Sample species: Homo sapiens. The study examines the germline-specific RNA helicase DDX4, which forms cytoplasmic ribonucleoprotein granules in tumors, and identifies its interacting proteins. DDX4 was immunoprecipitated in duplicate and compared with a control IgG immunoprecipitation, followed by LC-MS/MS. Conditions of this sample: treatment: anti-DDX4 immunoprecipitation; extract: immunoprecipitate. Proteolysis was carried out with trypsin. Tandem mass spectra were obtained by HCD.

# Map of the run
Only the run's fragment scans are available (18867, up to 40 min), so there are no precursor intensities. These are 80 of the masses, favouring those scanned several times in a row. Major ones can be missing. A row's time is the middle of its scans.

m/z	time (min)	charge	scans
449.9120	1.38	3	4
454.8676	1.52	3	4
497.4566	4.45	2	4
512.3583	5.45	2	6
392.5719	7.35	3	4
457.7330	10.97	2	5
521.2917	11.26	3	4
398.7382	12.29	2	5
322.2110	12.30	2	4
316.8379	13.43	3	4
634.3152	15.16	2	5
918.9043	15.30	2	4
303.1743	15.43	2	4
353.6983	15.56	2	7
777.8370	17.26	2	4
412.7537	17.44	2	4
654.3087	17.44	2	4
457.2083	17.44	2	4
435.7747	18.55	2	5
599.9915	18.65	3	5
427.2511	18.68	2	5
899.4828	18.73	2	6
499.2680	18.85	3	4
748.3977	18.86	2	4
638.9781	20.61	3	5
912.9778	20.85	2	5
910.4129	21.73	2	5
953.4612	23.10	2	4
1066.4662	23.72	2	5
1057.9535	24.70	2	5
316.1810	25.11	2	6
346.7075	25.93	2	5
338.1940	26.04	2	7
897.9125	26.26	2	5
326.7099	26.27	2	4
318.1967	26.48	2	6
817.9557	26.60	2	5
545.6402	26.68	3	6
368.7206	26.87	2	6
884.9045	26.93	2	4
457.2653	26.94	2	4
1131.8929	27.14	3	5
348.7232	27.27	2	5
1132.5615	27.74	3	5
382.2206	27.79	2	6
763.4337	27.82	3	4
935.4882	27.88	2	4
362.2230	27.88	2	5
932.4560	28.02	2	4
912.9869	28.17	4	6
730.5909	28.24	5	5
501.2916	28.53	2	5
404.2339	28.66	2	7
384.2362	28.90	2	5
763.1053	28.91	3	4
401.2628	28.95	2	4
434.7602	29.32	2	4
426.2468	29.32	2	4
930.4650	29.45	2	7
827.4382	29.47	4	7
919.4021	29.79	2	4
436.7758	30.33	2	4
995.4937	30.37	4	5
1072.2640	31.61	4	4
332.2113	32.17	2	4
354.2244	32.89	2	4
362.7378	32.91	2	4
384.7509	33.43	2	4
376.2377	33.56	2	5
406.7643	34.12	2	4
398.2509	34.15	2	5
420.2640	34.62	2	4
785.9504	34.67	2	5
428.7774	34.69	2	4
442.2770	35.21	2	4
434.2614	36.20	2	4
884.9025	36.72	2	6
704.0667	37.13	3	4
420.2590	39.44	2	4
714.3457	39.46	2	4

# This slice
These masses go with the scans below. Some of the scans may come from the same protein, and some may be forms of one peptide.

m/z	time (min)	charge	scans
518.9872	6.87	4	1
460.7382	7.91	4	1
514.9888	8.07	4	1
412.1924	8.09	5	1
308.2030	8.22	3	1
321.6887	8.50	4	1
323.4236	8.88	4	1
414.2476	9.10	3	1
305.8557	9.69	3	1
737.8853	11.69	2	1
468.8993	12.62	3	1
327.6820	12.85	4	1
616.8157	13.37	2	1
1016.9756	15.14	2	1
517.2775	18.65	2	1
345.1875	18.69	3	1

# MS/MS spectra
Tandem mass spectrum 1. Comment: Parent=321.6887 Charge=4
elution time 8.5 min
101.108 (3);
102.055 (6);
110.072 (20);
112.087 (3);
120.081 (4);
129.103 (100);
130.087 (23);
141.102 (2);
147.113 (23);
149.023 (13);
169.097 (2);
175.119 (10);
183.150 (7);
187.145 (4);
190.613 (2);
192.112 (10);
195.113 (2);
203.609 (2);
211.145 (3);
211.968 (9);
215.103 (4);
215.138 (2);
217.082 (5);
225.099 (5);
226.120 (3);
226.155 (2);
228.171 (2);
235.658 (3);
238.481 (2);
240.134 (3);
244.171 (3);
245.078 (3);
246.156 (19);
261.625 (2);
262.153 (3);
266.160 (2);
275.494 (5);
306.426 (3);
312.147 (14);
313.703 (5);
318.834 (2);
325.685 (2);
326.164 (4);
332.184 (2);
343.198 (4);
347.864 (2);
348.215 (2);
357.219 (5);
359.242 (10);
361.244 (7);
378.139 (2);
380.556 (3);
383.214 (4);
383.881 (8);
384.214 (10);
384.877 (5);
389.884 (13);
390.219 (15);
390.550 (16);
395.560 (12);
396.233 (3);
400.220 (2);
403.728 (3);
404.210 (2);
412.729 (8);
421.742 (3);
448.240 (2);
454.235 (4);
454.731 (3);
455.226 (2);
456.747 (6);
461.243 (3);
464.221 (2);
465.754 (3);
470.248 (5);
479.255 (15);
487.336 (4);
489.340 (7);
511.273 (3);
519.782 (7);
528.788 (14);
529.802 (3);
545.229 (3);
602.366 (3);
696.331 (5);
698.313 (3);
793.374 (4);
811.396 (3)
Possible peptides:
1. VKVDESHKTIK	confident, 99%
Assignments:
m/z 147.113: y1 +K
m/z 361.244: y3 +TI
m/z 489.340: y4 +K
m/z 313.703: y5^2 +H
m/z 357.219: y6^2 +S
m/z 238.481: y6^3
m/z 421.742: y7^2 +E
m/z 479.255: y8^2 +D
m/z 528.788: y9^2 +V
m/z 395.560: y10^3 +K
m/z 228.171: b2 +VK
m/z 129.103: y1-18
m/z 130.087: y1-17
m/z 348.215: y6-18^2
m/z 470.248: y8-18^2
m/z 519.782: y9-18^2
m/z 211.145: b2-17
m/z 343.198: internal KVD
m/z 101.108: immonium K
m/z 102.055: immonium E
m/z 110.072: immonium H

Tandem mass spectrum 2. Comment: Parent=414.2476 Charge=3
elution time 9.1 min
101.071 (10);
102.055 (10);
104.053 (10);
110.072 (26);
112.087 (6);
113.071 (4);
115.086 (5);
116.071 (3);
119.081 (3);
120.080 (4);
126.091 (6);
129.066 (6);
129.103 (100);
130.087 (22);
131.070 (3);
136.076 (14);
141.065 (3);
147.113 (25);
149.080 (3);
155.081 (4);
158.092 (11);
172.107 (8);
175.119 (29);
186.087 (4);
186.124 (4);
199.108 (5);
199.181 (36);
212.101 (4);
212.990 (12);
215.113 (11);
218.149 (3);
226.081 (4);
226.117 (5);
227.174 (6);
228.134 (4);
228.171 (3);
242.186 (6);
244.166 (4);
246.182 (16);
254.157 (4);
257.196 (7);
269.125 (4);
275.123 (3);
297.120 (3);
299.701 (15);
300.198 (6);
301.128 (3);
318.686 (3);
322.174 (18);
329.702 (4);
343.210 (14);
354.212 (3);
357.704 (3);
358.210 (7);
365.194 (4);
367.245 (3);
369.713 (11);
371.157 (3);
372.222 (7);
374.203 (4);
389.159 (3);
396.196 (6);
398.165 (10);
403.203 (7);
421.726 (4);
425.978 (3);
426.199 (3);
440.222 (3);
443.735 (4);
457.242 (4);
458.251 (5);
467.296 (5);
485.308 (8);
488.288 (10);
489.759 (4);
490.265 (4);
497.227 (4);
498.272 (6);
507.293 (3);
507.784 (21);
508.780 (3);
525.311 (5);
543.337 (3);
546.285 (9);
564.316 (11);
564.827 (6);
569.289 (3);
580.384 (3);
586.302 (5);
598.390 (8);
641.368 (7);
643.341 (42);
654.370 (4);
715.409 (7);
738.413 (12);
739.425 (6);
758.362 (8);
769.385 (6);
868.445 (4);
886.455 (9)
Possible peptides:
1. LLKKDPGNEVK	confident, 99%
Assignments:
m/z 147.113: y1 +K
m/z 246.182: y2 +V
m/z 546.285: y5 +GNE
m/z 643.341: y6 +P
m/z 322.174: y6^2
m/z 758.362: y7 +D
m/z 886.455: y8 +K
m/z 443.735: y8^2
m/z 507.784: y9^2 +K
m/z 564.316: y10^2 +L
m/z 227.174: b2 +LL
m/z 242.186: b4^2 +KK
m/z 598.390: b5 +D
m/z 299.701: b5^2
m/z 498.272: b9^2
m/z 129.103: y1-18
m/z 130.087: y1-17
m/z 228.171: y2-18
m/z 868.445: y8-18
m/z 580.384: b5-18
m/z 489.759: b9-17^2
m/z 199.181: a2
m/z 269.125: internal PGN
m/z 372.222: internal KKD
m/z 398.165: internal PGNE
m/z 485.308: internal LKKD
m/z 102.055: immonium E
m/z 490.265: b9-17^2 iso1

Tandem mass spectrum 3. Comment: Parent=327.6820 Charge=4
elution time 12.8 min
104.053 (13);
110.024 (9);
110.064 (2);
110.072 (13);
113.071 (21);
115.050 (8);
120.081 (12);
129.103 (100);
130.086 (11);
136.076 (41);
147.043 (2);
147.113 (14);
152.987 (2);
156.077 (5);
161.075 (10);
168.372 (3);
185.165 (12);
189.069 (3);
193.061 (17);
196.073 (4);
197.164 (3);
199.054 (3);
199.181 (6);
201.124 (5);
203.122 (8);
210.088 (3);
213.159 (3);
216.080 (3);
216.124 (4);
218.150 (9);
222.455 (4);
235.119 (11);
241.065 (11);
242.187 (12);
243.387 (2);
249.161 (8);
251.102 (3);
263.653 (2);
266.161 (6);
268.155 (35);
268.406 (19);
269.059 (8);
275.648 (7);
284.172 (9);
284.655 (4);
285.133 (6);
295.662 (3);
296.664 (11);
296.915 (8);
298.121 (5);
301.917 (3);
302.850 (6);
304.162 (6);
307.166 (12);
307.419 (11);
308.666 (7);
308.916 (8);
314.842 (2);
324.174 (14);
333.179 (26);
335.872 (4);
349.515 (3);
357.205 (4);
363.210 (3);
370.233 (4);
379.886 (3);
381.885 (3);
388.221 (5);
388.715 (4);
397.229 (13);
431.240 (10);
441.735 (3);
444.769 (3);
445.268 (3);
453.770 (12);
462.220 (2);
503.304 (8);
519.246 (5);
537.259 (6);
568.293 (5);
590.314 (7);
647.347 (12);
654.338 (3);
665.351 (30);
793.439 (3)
Possible peptides:
1. NGMVLKPHFHK	confident, 99%
Assignments:
m/z 147.113: y1 +K
m/z 284.172: y2 +H
m/z 431.240: y3 +F
m/z 216.124: y3^2
m/z 568.293: y4 +H
m/z 284.655: y4^2
m/z 665.351: y5 +P
m/z 333.179: y5^2
m/z 222.455: y5^3
m/z 793.439: y6 +K
m/z 397.229: y6^2
m/z 453.770: y7^2 +L
m/z 302.850: y7^3
m/z 503.304: y8^2 +V
m/z 335.872: y8^3
m/z 129.103: y1-18
m/z 130.086: y1-17
m/z 266.161: y2-18
m/z 388.715: y6-17^2
m/z 519.246: internal PHFH
m/z 104.053: immonium M
m/z 110.072: immonium H
m/z 120.081: immonium F

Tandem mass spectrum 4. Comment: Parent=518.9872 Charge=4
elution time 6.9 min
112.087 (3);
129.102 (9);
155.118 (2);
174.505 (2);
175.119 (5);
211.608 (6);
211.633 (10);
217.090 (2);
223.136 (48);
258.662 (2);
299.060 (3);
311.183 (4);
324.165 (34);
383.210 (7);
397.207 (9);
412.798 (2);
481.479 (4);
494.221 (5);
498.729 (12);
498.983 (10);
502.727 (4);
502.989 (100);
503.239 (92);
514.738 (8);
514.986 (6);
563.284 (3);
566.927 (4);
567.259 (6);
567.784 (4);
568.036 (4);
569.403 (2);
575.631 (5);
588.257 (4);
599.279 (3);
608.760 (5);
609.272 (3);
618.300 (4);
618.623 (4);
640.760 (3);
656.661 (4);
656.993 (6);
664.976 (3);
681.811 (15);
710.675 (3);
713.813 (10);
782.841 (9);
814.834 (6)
Possible peptides:
1. GPRPGRGDM[Oxidation]EQNDSDNRR	probable, 90%
Assignments:
m/z 175.119: y1 +R
m/z 223.136: y3^2 +NR
m/z 324.165: y5^2 +SD
m/z 502.727: y8^2 +QND
m/z 567.259: y9^2 +E
m/z 640.760: y10^2 +M[Oxidation]
m/z 588.257: y15^3
m/z 311.183: b3 +GPR
m/z 397.207: b8^2
m/z 599.279: b11^2 +M[Oxidation]EQ
m/z 713.813: b13^2 +ND
m/z 814.834: b15^2 +SD
m/z 494.221: y8-17^2
m/z 502.989: p-64^4
m/z 514.738: p-17^4
m/z 112.087: immonium R-17
m/z 503.239: p-64^4 iso1
m/z 514.986: p-17^4 iso1

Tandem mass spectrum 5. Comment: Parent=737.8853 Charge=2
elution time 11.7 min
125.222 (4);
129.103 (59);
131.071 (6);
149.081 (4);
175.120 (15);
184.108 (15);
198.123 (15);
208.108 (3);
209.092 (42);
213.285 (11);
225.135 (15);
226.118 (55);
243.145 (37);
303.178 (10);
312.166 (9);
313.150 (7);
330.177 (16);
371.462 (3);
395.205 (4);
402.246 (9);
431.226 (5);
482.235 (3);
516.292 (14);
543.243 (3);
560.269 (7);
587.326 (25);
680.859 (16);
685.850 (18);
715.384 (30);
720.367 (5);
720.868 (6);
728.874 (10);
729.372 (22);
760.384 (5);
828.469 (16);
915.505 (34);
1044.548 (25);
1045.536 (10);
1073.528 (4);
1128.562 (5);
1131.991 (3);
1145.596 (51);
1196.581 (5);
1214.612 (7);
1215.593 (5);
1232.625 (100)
Possible peptides:
1. NKSTESLQANVQR	confident, 99%
Assignments:
m/z 175.120: y1 +R
m/z 303.178: y2 +Q
m/z 402.246: y3 +V
m/z 516.292: y4 +N
m/z 587.326: y5 +A
m/z 715.384: y6 +Q
m/z 828.469: y7 +L
m/z 915.505: y8 +S
m/z 1044.548: y9 +E
m/z 1145.596: y10 +T
m/z 1232.625: y11 +S
m/z 680.859: y12^2 +K
m/z 243.145: b2 +NK
m/z 330.177: b3 +S
m/z 431.226: b4 +T
m/z 560.269: b5 +E
m/z 760.384: b7 +SL
m/z 1073.528: b10 +QAN
m/z 1128.562: y10-17
m/z 1214.612: y11-18
m/z 1215.593: y11-17
m/z 225.135: b2-18
m/z 226.118: b2-17
m/z 312.166: b3-18
m/z 313.150: b3-17
m/z 543.243: b5-17
m/z 1045.536: a10
m/z 728.874: p-18^2
m/z 729.372: p-17^2

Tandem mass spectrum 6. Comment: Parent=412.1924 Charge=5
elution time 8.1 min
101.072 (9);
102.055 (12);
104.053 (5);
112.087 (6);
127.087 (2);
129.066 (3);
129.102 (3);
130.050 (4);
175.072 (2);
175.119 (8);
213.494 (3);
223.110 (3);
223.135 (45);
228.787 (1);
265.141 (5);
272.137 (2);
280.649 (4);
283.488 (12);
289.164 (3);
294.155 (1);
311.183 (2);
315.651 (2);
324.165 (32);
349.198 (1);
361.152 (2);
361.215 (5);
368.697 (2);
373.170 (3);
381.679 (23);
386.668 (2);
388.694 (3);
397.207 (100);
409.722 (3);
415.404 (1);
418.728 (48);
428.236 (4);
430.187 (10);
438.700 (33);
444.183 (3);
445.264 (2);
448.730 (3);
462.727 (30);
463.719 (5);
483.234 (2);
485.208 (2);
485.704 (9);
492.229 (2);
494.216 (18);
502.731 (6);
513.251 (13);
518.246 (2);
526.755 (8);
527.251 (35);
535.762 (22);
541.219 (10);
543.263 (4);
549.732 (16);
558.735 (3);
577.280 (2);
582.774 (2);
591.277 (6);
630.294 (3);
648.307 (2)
Against scan 4, this peptide measures about 15.99 Da lighter. Shared peaks include scan 4's b3, b8^2, y1, y3^2, y5^2 and y8^2. Shifted by that mass, divided by the ion's charge: that scan's b11^2 to 591.277.
Possible peptides:
1. GPRPGRGDMEQNDSDNRR	confident, 99%
Assignments:
m/z 175.119: y1 +R
m/z 445.264: y3 +NR
m/z 223.135: y3^2
m/z 280.649: y4^2 +D
m/z 324.165: y5^2 +S
m/z 381.679: y6^2 +D
m/z 438.700: y7^2 +N
m/z 502.731: y8^2 +Q
m/z 311.183: b3 +GPR
m/z 397.207: b8^2
m/z 265.141: b8^3
m/z 462.727: b9^2 +M
m/z 527.251: b10^2 +E
m/z 591.277: b11^2 +Q
m/z 648.307: b12^2 +N
m/z 428.236: y3-17
m/z 543.263: y4-17
m/z 272.137: y4-17^2
m/z 630.294: y5-17
m/z 315.651: y5-17^2
m/z 430.187: y7-17^2
m/z 494.216: y8-17^2
m/z 558.735: y9-17^2
m/z 294.155: b3-17
m/z 388.694: b8-17^2
m/z 518.246: b10-18^2
m/z 127.087: a2
m/z 483.234: internal PGRGD
m/z 101.072: immonium Q
m/z 102.055: immonium E
m/z 104.053: immonium M
m/z 112.087: immonium R-17

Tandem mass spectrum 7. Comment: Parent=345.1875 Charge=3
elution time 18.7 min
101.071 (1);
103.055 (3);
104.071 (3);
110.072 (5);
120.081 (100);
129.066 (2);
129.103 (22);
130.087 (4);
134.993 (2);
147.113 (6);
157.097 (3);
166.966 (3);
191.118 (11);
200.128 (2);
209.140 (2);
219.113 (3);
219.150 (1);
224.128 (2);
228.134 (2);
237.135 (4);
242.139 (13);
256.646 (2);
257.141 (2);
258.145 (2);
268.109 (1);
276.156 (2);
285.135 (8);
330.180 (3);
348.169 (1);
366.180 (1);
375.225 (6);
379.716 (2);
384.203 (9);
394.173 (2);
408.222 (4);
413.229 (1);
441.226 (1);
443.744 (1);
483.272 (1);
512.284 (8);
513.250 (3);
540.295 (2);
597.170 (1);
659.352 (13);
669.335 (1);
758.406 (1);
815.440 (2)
Possible peptides:
1. FAGVFHVEK	confident, 99%
Assignments:
m/z 147.113: y1 +K
m/z 276.156: y2 +E
m/z 375.225: y3 +V
m/z 512.284: y4 +H
m/z 256.646: y4^2
m/z 659.352: y5 +F
m/z 330.180: y5^2
m/z 379.716: y6^2 +V
m/z 815.440: y7 +G
m/z 408.222: y7^2
m/z 443.744: y8^2 +A
m/z 219.113: b2 +FA
m/z 758.406: b7
m/z 129.103: y1-18
m/z 130.087: y1-17
m/z 258.145: y2-18
m/z 191.118: a2
m/z 101.071: internal AG-28
m/z 129.066: internal AG
m/z 157.097: internal GV
m/z 209.140: internal HV-28
m/z 228.134: internal AGV
m/z 237.135: internal HV
m/z 257.141: internal FH-28
m/z 285.135: internal FH
m/z 348.169: internal HVE-18
m/z 366.180: internal HVE
m/z 384.203: internal VFH
m/z 441.226: internal GVFH
m/z 483.272: internal VFHV
m/z 513.250: internal FHVE
m/z 110.072: immonium H
m/z 120.081: immonium F

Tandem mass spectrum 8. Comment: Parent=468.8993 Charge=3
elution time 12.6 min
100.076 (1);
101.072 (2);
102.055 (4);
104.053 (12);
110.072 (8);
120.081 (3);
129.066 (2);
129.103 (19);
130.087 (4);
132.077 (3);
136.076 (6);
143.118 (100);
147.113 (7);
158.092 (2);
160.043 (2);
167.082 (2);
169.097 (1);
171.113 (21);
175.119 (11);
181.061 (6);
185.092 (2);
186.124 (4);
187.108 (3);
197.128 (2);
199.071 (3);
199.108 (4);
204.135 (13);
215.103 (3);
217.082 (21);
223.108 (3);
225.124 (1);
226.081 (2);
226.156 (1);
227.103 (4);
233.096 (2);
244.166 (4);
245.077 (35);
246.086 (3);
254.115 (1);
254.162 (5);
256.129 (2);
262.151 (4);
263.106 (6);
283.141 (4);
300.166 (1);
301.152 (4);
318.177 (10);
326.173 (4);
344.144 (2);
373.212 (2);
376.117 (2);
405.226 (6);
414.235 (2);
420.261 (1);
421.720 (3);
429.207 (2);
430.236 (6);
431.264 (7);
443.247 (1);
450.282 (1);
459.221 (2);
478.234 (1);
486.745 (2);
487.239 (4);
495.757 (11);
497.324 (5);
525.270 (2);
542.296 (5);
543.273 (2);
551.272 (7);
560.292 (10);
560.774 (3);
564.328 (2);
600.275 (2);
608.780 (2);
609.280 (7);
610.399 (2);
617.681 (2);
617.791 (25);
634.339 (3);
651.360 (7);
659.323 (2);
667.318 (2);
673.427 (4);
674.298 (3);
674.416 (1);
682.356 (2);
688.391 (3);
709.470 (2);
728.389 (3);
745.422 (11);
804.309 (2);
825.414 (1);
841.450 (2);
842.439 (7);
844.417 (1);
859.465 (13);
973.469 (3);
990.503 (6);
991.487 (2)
Possible peptides:
1. AVDEMNGKELNGK	confident, 99%
Assignments:
m/z 147.113: y1 +K
m/z 204.135: y2 +G
m/z 318.177: y3 +N
m/z 431.264: y4 +L
m/z 745.422: y7 +GKE
m/z 373.212: y7^2
m/z 859.465: y8 +N
m/z 430.236: y8^2
m/z 990.503: y9 +M
m/z 495.757: y9^2
m/z 617.791: y11^2 +DE
m/z 171.113: b2 +AV
m/z 129.103: y1-18
m/z 130.087: y1-17
m/z 186.124: y2-18
m/z 187.108: y2-17
m/z 300.166: y3-18
m/z 301.152: y3-17
m/z 414.235: y4-17
m/z 542.296: y5-18
m/z 543.273: y5-17
m/z 728.389: y7-17
m/z 841.450: y8-18
m/z 842.439: y8-17
m/z 421.720: y8-17^2
m/z 487.239: y9-17^2
m/z 551.272: y10-18^2
m/z 608.780: y11-18^2
m/z 609.280: y11-17^2
m/z 143.118: a2
m/z 215.103: internal VD
m/z 217.082: internal DE-28
m/z 245.077: internal DE
m/z 344.144: internal VDE
m/z 376.117: internal DEM
m/z 429.207: internal NGKE
m/z 102.055: immonium E
m/z 104.053: immonium M

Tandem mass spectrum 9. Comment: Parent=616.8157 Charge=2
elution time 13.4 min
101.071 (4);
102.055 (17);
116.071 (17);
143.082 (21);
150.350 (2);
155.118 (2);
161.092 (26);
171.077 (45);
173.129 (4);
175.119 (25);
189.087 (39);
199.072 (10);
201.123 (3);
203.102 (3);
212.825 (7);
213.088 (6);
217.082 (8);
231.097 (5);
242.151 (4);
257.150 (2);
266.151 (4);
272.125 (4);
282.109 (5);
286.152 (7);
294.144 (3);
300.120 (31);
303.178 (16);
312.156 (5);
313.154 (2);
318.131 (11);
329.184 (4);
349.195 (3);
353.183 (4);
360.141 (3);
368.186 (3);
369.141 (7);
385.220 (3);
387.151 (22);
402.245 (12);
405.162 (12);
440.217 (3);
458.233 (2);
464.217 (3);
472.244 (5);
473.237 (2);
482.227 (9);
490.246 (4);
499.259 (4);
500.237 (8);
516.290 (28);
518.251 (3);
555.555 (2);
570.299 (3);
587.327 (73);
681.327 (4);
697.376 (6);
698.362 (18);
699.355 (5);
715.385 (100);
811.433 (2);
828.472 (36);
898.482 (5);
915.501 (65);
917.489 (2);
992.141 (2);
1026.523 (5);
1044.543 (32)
Relative to scan 5, this peptide measures about 242.14 Da lighter. Shared peaks include scan 5's y2, y3, y4, y5, y6, y7, y8 and y9. Moved by the same mass: scan 5's b4 to 189.087 (b2 here), b5 to 318.131 (b3 here), b7 to 518.251 (b5 here).
Possible peptides:
1. STESLQANVQR	confident, 99%
Assignments:
m/z 175.119: y1 +R
m/z 303.178: y2 +Q
m/z 402.245: y3 +V
m/z 516.290: y4 +N
m/z 587.327: y5 +A
m/z 715.385: y6 +Q
m/z 828.472: y7 +L
m/z 915.501: y8 +S
m/z 1044.543: y9 +E
m/z 189.087: b2 +ST
m/z 318.131: b3 +E
m/z 405.162: b4 +S
m/z 518.251: b5 +L
m/z 286.152: y2-17
m/z 385.220: y3-17
m/z 499.259: y4-17
m/z 570.299: y5-17
m/z 698.362: y6-17
m/z 898.482: y8-17
m/z 171.077: b2-18
m/z 300.120: b3-18
m/z 387.151: b4-18
m/z 500.237: b5-18
m/z 161.092: a2
m/z 173.129: internal SL-28
m/z 199.072: internal ES-18
m/z 201.123: internal SL
m/z 203.102: internal TE-28
m/z 213.088: internal TE-18
m/z 217.082: internal ES
m/z 231.097: internal TE
m/z 242.151: internal LQ
m/z 329.184: internal SLQ
m/z 101.071: immonium Q
m/z 102.055: immonium E

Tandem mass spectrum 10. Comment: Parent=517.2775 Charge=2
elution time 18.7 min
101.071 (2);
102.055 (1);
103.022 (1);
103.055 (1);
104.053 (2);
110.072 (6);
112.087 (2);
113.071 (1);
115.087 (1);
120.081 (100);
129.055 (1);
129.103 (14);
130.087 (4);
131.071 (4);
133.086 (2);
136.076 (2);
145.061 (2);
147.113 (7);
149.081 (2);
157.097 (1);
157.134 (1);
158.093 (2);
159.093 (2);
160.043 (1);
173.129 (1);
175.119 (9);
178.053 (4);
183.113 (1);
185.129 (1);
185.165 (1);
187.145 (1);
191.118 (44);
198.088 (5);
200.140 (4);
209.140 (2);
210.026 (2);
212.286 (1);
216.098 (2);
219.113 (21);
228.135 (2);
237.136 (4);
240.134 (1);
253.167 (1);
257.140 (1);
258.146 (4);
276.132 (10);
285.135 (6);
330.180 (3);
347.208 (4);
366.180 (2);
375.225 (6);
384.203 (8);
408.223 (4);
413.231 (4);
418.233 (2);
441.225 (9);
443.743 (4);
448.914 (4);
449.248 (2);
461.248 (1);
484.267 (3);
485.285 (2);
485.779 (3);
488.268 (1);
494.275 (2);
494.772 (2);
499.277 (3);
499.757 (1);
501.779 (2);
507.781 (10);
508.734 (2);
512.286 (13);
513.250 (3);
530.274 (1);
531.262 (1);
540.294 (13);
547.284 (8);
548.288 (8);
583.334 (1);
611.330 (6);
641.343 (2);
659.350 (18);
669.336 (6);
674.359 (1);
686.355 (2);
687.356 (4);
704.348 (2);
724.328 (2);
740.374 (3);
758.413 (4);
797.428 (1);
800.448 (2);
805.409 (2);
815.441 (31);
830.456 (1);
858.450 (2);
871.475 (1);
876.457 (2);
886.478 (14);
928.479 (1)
Same neutral mass as scan 7, in a different charge state and at about the same time. The peaks in common include that scan's y1, y3, y4, y5, y5^2, y7, y7^2 and y8^2.
Possible peptides:
1. FAGVFHVEK	confident, 99%
Assignments:
m/z 147.113: y1 +K
m/z 375.225: y3 +VE
m/z 512.286: y4 +H
m/z 659.350: y5 +F
m/z 330.180: y5^2
m/z 815.441: y7 +GV
m/z 408.223: y7^2
m/z 886.478: y8 +A
m/z 443.743: y8^2
m/z 219.113: b2 +FA
m/z 276.132: b3 +G
m/z 129.103: y1-18
m/z 130.087: y1-17
m/z 258.146: y2-18
m/z 494.275: y4-18
m/z 641.343: y5-18
m/z 797.428: y7-18
m/z 191.118: a2
m/z 157.097: internal GV
m/z 209.140: internal HV-28
m/z 228.135: internal AGV
m/z 237.136: internal HV
m/z 257.140: internal FH-28
m/z 285.135: internal FH
m/z 366.180: internal HVE
m/z 384.203: internal VFH
m/z 441.225: internal GVFH
m/z 513.250: internal FHVE
m/z 102.055: immonium E
m/z 110.072: immonium H
m/z 120.081: immonium F

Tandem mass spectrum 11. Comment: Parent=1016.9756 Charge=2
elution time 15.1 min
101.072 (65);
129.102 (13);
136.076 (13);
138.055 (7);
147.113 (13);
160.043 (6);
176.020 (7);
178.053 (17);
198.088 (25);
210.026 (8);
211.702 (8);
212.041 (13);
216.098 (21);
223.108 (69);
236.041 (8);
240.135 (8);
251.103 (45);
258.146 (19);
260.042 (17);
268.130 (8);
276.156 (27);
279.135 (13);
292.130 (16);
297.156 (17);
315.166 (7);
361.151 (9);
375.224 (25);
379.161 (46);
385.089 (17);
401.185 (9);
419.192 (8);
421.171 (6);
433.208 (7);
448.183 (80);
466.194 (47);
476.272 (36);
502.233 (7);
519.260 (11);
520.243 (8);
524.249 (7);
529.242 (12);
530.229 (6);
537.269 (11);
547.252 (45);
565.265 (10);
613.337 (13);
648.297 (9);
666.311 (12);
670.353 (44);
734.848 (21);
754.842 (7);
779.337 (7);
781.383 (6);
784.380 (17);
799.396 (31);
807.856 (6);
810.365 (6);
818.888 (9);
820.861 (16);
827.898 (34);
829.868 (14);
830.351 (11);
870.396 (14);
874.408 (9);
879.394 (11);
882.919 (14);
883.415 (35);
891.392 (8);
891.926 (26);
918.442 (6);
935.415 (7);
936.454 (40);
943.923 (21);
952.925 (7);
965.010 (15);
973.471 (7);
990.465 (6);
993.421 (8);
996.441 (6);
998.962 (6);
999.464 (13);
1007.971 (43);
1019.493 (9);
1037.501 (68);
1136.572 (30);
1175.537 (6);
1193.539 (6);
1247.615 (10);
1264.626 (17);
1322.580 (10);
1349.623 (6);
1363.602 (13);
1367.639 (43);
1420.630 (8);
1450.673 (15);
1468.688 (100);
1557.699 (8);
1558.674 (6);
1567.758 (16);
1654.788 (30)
Possible peptides:
1. SYQSVTCQVTHEGHTVEK	confident, 99%
Assignments:
m/z 147.113: y1 +K
m/z 276.156: y2 +E
m/z 375.224: y3 +V
m/z 476.272: y4 +T
m/z 613.337: y5 +H
m/z 670.353: y6 +G
m/z 799.396: y7 +E
m/z 936.454: y8 +H
m/z 1037.501: y9 +T
m/z 519.260: y9^2
m/z 1136.572: y10 +V
m/z 1264.626: y11 +Q
m/z 1367.639: y12 +C
m/z 1468.688: y13 +T
m/z 734.848: y13^2
m/z 1567.758: y14 +V
m/z 784.380: y14^2
m/z 1654.788: y15 +S
m/z 827.898: y15^2
m/z 891.926: y16^2 +Q
m/z 251.103: b2 +SY
m/z 379.161: b3 +Q
m/z 466.194: b4 +S
m/z 565.265: b5 +V
m/z 666.311: b6 +T
m/z 996.441: b9 +CQV
m/z 1363.602: b12 +THE
m/z 1420.630: b13 +G
m/z 779.337: b14^2 +H
m/z 829.868: b15^2 +T
m/z 879.394: b16^2 +V
m/z 943.923: b17^2 +E
m/z 129.102: y1-18
m/z 258.146: y2-18
m/z 781.383: y7-18
m/z 918.442: y8-18
m/z 1019.493: y9-18
m/z 1349.623: y12-18
m/z 1450.673: y13-18
m/z 818.888: y15-18^2
m/z 882.919: y16-18^2
m/z 883.415: y16-17^2
m/z 361.151: b3-18
m/z 448.183: b4-18
m/z 547.252: b5-18
m/z 648.297: b6-18
m/z 820.861: b15-18^2
m/z 870.396: b16-18^2
m/z 935.415: b17-17^2
m/z 223.108: a2
m/z 537.269: a5
m/z 1007.971: p-18^2
m/z 198.088: internal QS-18
m/z 216.098: internal QS
m/z 292.130: internal YQ
m/z 297.156: internal QSV-18
m/z 315.166: internal QSV
m/z 101.072: immonium Q
m/z 136.076: immonium Y

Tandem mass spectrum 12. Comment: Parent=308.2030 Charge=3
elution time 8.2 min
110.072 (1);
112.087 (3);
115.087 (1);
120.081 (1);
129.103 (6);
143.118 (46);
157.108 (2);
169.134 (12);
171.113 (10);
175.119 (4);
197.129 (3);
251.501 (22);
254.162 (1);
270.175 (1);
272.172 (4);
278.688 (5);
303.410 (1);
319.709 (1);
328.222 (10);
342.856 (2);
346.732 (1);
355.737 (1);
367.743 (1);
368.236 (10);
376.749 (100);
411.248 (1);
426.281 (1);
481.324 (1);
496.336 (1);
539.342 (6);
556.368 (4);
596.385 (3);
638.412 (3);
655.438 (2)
Possible peptides:
1. AVPVKRPR	confident, 99%
Assignments:
m/z 175.119: y1 +R
m/z 272.172: y2 +P
m/z 556.368: y4 +KR
m/z 278.688: y4^2
m/z 655.438: y5 +V
m/z 328.222: y5^2
m/z 376.749: y6^2 +P
m/z 251.501: y6^3
m/z 426.281: y7^2 +V
m/z 171.113: b2 +AV
m/z 157.108: y1-18
m/z 254.162: y2-18
m/z 411.248: y3-17
m/z 539.342: y4-17
m/z 270.175: y4-17^2
m/z 638.412: y5-17
m/z 319.709: y5-17^2
m/z 368.236: y6-17^2
m/z 143.118: a2
m/z 169.134: internal VP-28
m/z 197.129: internal VP
m/z 481.324: internal PVKR
m/z 112.087: immonium R-17

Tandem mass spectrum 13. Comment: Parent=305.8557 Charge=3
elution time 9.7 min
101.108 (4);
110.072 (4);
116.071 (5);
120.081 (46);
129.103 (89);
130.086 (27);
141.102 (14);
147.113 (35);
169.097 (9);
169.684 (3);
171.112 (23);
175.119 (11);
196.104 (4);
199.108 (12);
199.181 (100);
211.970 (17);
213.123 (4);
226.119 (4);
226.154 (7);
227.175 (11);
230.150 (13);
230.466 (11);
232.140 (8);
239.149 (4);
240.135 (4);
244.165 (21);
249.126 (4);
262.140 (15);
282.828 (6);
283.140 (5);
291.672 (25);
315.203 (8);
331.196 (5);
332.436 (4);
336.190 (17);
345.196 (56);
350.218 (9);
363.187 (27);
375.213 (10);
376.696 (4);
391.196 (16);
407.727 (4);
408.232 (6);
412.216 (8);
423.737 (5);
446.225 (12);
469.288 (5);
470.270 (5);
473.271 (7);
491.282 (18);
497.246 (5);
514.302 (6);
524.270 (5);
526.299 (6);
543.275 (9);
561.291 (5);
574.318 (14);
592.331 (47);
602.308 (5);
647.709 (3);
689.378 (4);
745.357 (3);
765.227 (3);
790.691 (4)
Possible peptides:
1. LIPTKTDK	confident, 99%
Assignments:
m/z 147.113: y1 +K
m/z 262.140: y2 +D
m/z 363.187: y3 +T
m/z 491.282: y4 +K
m/z 592.331: y5 +T
m/z 689.378: y6 +P
m/z 345.196: y6^2
m/z 230.466: y6^3
m/z 227.175: b2 +LI
m/z 129.103: y1-18
m/z 130.086: y1-17
m/z 473.271: y4-18
m/z 574.318: y5-18
m/z 336.190: y6-18^2
m/z 199.181: a2
m/z 171.112: internal PT-28
m/z 199.108: internal PT
m/z 230.150: internal TK
m/z 331.196: internal TKT
m/z 446.225: internal TKTD
m/z 543.275: internal PTKTD
m/z 101.108: immonium K

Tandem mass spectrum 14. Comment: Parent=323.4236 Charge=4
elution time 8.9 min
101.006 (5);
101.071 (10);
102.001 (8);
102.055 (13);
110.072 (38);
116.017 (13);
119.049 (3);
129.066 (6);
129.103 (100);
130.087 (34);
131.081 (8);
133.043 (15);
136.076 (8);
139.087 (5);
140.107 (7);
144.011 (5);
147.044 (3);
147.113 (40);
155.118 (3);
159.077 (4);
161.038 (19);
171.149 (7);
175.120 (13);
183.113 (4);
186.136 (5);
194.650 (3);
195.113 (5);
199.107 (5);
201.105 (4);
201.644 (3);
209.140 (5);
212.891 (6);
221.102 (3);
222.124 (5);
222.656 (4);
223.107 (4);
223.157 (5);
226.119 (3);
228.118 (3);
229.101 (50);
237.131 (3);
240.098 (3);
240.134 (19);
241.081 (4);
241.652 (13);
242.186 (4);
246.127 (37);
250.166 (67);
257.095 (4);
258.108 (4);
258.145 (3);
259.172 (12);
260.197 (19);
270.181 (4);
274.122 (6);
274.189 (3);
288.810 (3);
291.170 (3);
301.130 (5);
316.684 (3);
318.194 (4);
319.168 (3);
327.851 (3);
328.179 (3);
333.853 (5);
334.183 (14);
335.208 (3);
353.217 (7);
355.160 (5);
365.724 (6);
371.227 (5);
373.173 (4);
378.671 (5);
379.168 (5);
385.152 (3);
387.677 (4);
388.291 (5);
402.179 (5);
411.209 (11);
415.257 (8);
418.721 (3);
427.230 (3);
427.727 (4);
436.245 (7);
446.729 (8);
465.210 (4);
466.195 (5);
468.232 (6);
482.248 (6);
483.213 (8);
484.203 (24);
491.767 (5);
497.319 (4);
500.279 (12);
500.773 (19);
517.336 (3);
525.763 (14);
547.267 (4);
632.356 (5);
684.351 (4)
Possible peptides:
1. C[Carbamidomethyl]IQEKDEKLK	confident, 99%
Assignments:
m/z 147.113: y1 +K
m/z 260.197: y2 +L
m/z 388.291: y3 +K
m/z 194.650: y3^2
m/z 517.336: y4 +E
m/z 259.172: y4^2
m/z 632.356: y5 +D
m/z 316.684: y5^2
m/z 274.122: b2 +C[Carbamidomethyl]I
m/z 402.179: b3 +Q
m/z 387.677: b6^2 +EKD
m/z 129.103: y1-18
m/z 130.087: y1-17
m/z 242.186: y2-18
m/z 186.136: y3-17^2
m/z 250.166: y4-18^2
m/z 436.245: y7-18^2
m/z 500.279: y8-18^2
m/z 500.773: y8-17^2
m/z 385.152: b3-17
m/z 378.671: b6-18^2
m/z 379.168: b6-17^2
m/z 133.043: a1
m/z 246.127: a2
m/z 319.168: p-17^4
m/z 353.217: internal EKL-18
m/z 355.160: internal EKD-18
m/z 371.227: internal EKL
m/z 373.173: internal EKD
m/z 101.071: immonium Q
m/z 102.055: immonium E

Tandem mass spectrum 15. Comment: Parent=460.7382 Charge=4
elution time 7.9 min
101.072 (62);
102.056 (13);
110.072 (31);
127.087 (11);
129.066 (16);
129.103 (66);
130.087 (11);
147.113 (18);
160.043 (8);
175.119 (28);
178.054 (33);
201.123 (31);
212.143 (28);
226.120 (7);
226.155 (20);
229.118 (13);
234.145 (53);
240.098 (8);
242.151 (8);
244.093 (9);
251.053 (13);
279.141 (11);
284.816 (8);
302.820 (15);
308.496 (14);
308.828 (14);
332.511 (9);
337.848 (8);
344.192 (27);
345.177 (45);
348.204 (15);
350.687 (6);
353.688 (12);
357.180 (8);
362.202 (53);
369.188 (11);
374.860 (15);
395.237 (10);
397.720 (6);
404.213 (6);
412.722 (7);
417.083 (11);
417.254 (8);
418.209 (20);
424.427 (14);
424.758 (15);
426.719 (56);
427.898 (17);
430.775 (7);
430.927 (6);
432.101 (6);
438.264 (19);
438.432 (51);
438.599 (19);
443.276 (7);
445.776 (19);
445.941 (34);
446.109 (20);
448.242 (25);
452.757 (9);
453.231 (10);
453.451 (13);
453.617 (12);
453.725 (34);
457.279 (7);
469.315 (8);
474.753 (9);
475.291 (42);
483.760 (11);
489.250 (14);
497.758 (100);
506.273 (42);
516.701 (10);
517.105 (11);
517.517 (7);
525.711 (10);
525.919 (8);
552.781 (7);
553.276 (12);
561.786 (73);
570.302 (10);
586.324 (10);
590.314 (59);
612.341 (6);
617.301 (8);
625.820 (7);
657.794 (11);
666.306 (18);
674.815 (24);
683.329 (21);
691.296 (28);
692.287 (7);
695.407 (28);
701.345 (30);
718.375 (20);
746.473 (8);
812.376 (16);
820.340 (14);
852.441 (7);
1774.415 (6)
Possible peptides:
1. KRTAEHEAAQQDLQSK	confident, 99%
Assignments:
m/z 147.113: y1 +K
m/z 234.145: y2 +S
m/z 362.202: y3 +Q
m/z 475.291: y4 +L
m/z 590.314: y5 +D
m/z 718.375: y6 +Q
m/z 586.324: b5
m/z 852.441: b7 +HE
m/z 426.719: b7^2
m/z 284.816: b7^3
m/z 308.496: b8^3 +A
m/z 497.758: b9^2 +A
m/z 561.786: b10^2 +Q
m/z 374.860: b10^3
m/z 625.820: b11^2 +Q
m/z 683.329: b12^2 +D
m/z 129.103: y1-18
m/z 130.087: y1-17
m/z 344.192: y3-18
m/z 345.177: y3-17
m/z 457.279: y4-18
m/z 701.345: y6-17
m/z 350.687: y6-18^2
m/z 353.688: b6-17^2
m/z 418.209: b7-17^2
m/z 453.231: b8-18^2
m/z 453.725: b8-17^2
m/z 489.250: b9-17^2
m/z 552.781: b10-18^2
m/z 553.276: b10-17^2
m/z 617.301: b11-17^2
m/z 674.815: b12-17^2
m/z 201.123: internal DL-28
m/z 229.118: internal DL
m/z 242.151: internal LQ
m/z 244.093: internal QD
m/z 357.180: internal QDL
m/z 101.072: immonium Q
m/z 102.056: immonium E
m/z 110.072: immonium H
m/z 308.828: b8^3 iso1

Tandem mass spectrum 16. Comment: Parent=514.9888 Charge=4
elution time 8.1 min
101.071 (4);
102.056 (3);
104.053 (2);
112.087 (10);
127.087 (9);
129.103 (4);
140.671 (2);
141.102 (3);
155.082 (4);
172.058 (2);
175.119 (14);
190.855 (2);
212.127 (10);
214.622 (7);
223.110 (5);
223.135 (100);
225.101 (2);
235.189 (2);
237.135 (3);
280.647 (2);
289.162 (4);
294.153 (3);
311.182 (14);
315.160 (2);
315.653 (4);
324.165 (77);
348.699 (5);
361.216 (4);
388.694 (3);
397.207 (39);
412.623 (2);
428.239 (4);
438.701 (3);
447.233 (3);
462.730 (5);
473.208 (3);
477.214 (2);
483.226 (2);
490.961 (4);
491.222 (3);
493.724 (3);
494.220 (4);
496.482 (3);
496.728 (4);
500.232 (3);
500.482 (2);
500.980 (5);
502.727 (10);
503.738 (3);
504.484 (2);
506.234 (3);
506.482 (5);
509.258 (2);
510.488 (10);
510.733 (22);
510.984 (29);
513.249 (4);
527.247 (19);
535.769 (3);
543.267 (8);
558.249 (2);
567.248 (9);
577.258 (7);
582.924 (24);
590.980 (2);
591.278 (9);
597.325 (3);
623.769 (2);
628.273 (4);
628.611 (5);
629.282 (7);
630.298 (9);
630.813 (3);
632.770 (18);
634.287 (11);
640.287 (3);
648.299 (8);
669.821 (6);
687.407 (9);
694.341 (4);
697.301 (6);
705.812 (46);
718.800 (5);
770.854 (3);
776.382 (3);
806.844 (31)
The same neutral mass as scan 6, in a different charge state and at about the same time. Recurring here: scan 6's b11^2, b12^2, y1, y3^2, y4^2, y5^2, y7^2 and y8^2.
Possible peptides:
1. GPRPGRGDMEQNDSDNRR	confident, 99%
Assignments:
m/z 175.119: y1 +R
m/z 223.135: y3^2 +NR
m/z 280.647: y4^2 +D
m/z 324.165: y5^2 +S
m/z 438.701: y7^2 +ND
m/z 502.727: y8^2 +Q
m/z 567.248: y9^2 +E
m/z 632.770: y10^2 +M
m/z 718.800: y12^2 +GD
m/z 582.924: y15^3 +PGR
m/z 155.082: b2 +GP
m/z 311.182: b3 +R
m/z 397.207: b8^2
m/z 462.730: b9^2 +M
m/z 527.247: b10^2 +E
m/z 591.278: b11^2 +Q
m/z 648.299: b12^2 +N
m/z 705.812: b13^2 +D
m/z 806.844: b15^2 +SD
m/z 628.273: b17^3 +NR
m/z 428.239: y3-17
m/z 214.622: y3-17^2
m/z 543.267: y4-17
m/z 630.298: y5-17
m/z 315.160: y5-18^2
m/z 315.653: y5-17^2
m/z 493.724: y8-18^2
m/z 494.220: y8-17^2
m/z 558.249: y9-18^2
m/z 623.769: y10-18^2
m/z 294.153: b3-17
m/z 776.382: b8-17
m/z 388.694: b8-17^2
m/z 697.301: b13-17^2
m/z 127.087: a2
m/z 510.488: p-18^4
m/z 510.733: p-17^4
m/z 473.208: internal SDNR
m/z 101.071: immonium Q
m/z 102.056: immonium E
m/z 104.053: immonium M
m/z 112.087: immonium R-17
m/z 510.984: p-17^4 iso1
m/z 628.611: b17^3 iso1

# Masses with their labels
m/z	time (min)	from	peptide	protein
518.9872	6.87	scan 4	GPRPGRGDM[Oxidation]EQNDSDNRR	G3BP2
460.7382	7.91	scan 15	KRTAEHEAAQQDLQSK	KTN1
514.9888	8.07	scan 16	GPRPGRGDMEQNDSDNRR	G3BP2
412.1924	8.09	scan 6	GPRPGRGDMEQNDSDNRR	G3BP2
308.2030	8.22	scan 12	AVPVKRPR	RALY
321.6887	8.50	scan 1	VKVDESHKTIK	KTN1
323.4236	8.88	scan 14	C[Carbamidomethyl]IQEKDEKLK	KTN1
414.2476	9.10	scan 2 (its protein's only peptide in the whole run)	LLKKDPGNEVK	ECI2 (rests on one peptide)
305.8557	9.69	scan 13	LIPTKTDK	KTN1
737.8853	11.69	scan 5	NKSTESLQANVQR	RPL13
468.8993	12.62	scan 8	AVDEMNGKELNGK	PABPC1 (or a close relative)
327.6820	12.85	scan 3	NGMVLKPHFHK	RPL13
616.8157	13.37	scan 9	STESLQANVQR	RPL13
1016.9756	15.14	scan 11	SYQSVTCQVTHEGHTVEK	-
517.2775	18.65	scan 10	FAGVFHVEK	CD44
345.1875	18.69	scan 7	FAGVFHVEK	CD44

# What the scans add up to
- Scans 1, 13, 14 and 15: 4 peptides of Kinectin (KTN1, Q86UP2). These scans cover residues 47-54, 506-521, 736-745 and 1166-1176 of its 1357 residues.
- Scans 3, 5 and 9: 3 peptides of Large ribosomal subunit protein eL13 (RPL13, P26373). These scans cover residues 6-16 and 104-116 of its 211 residues.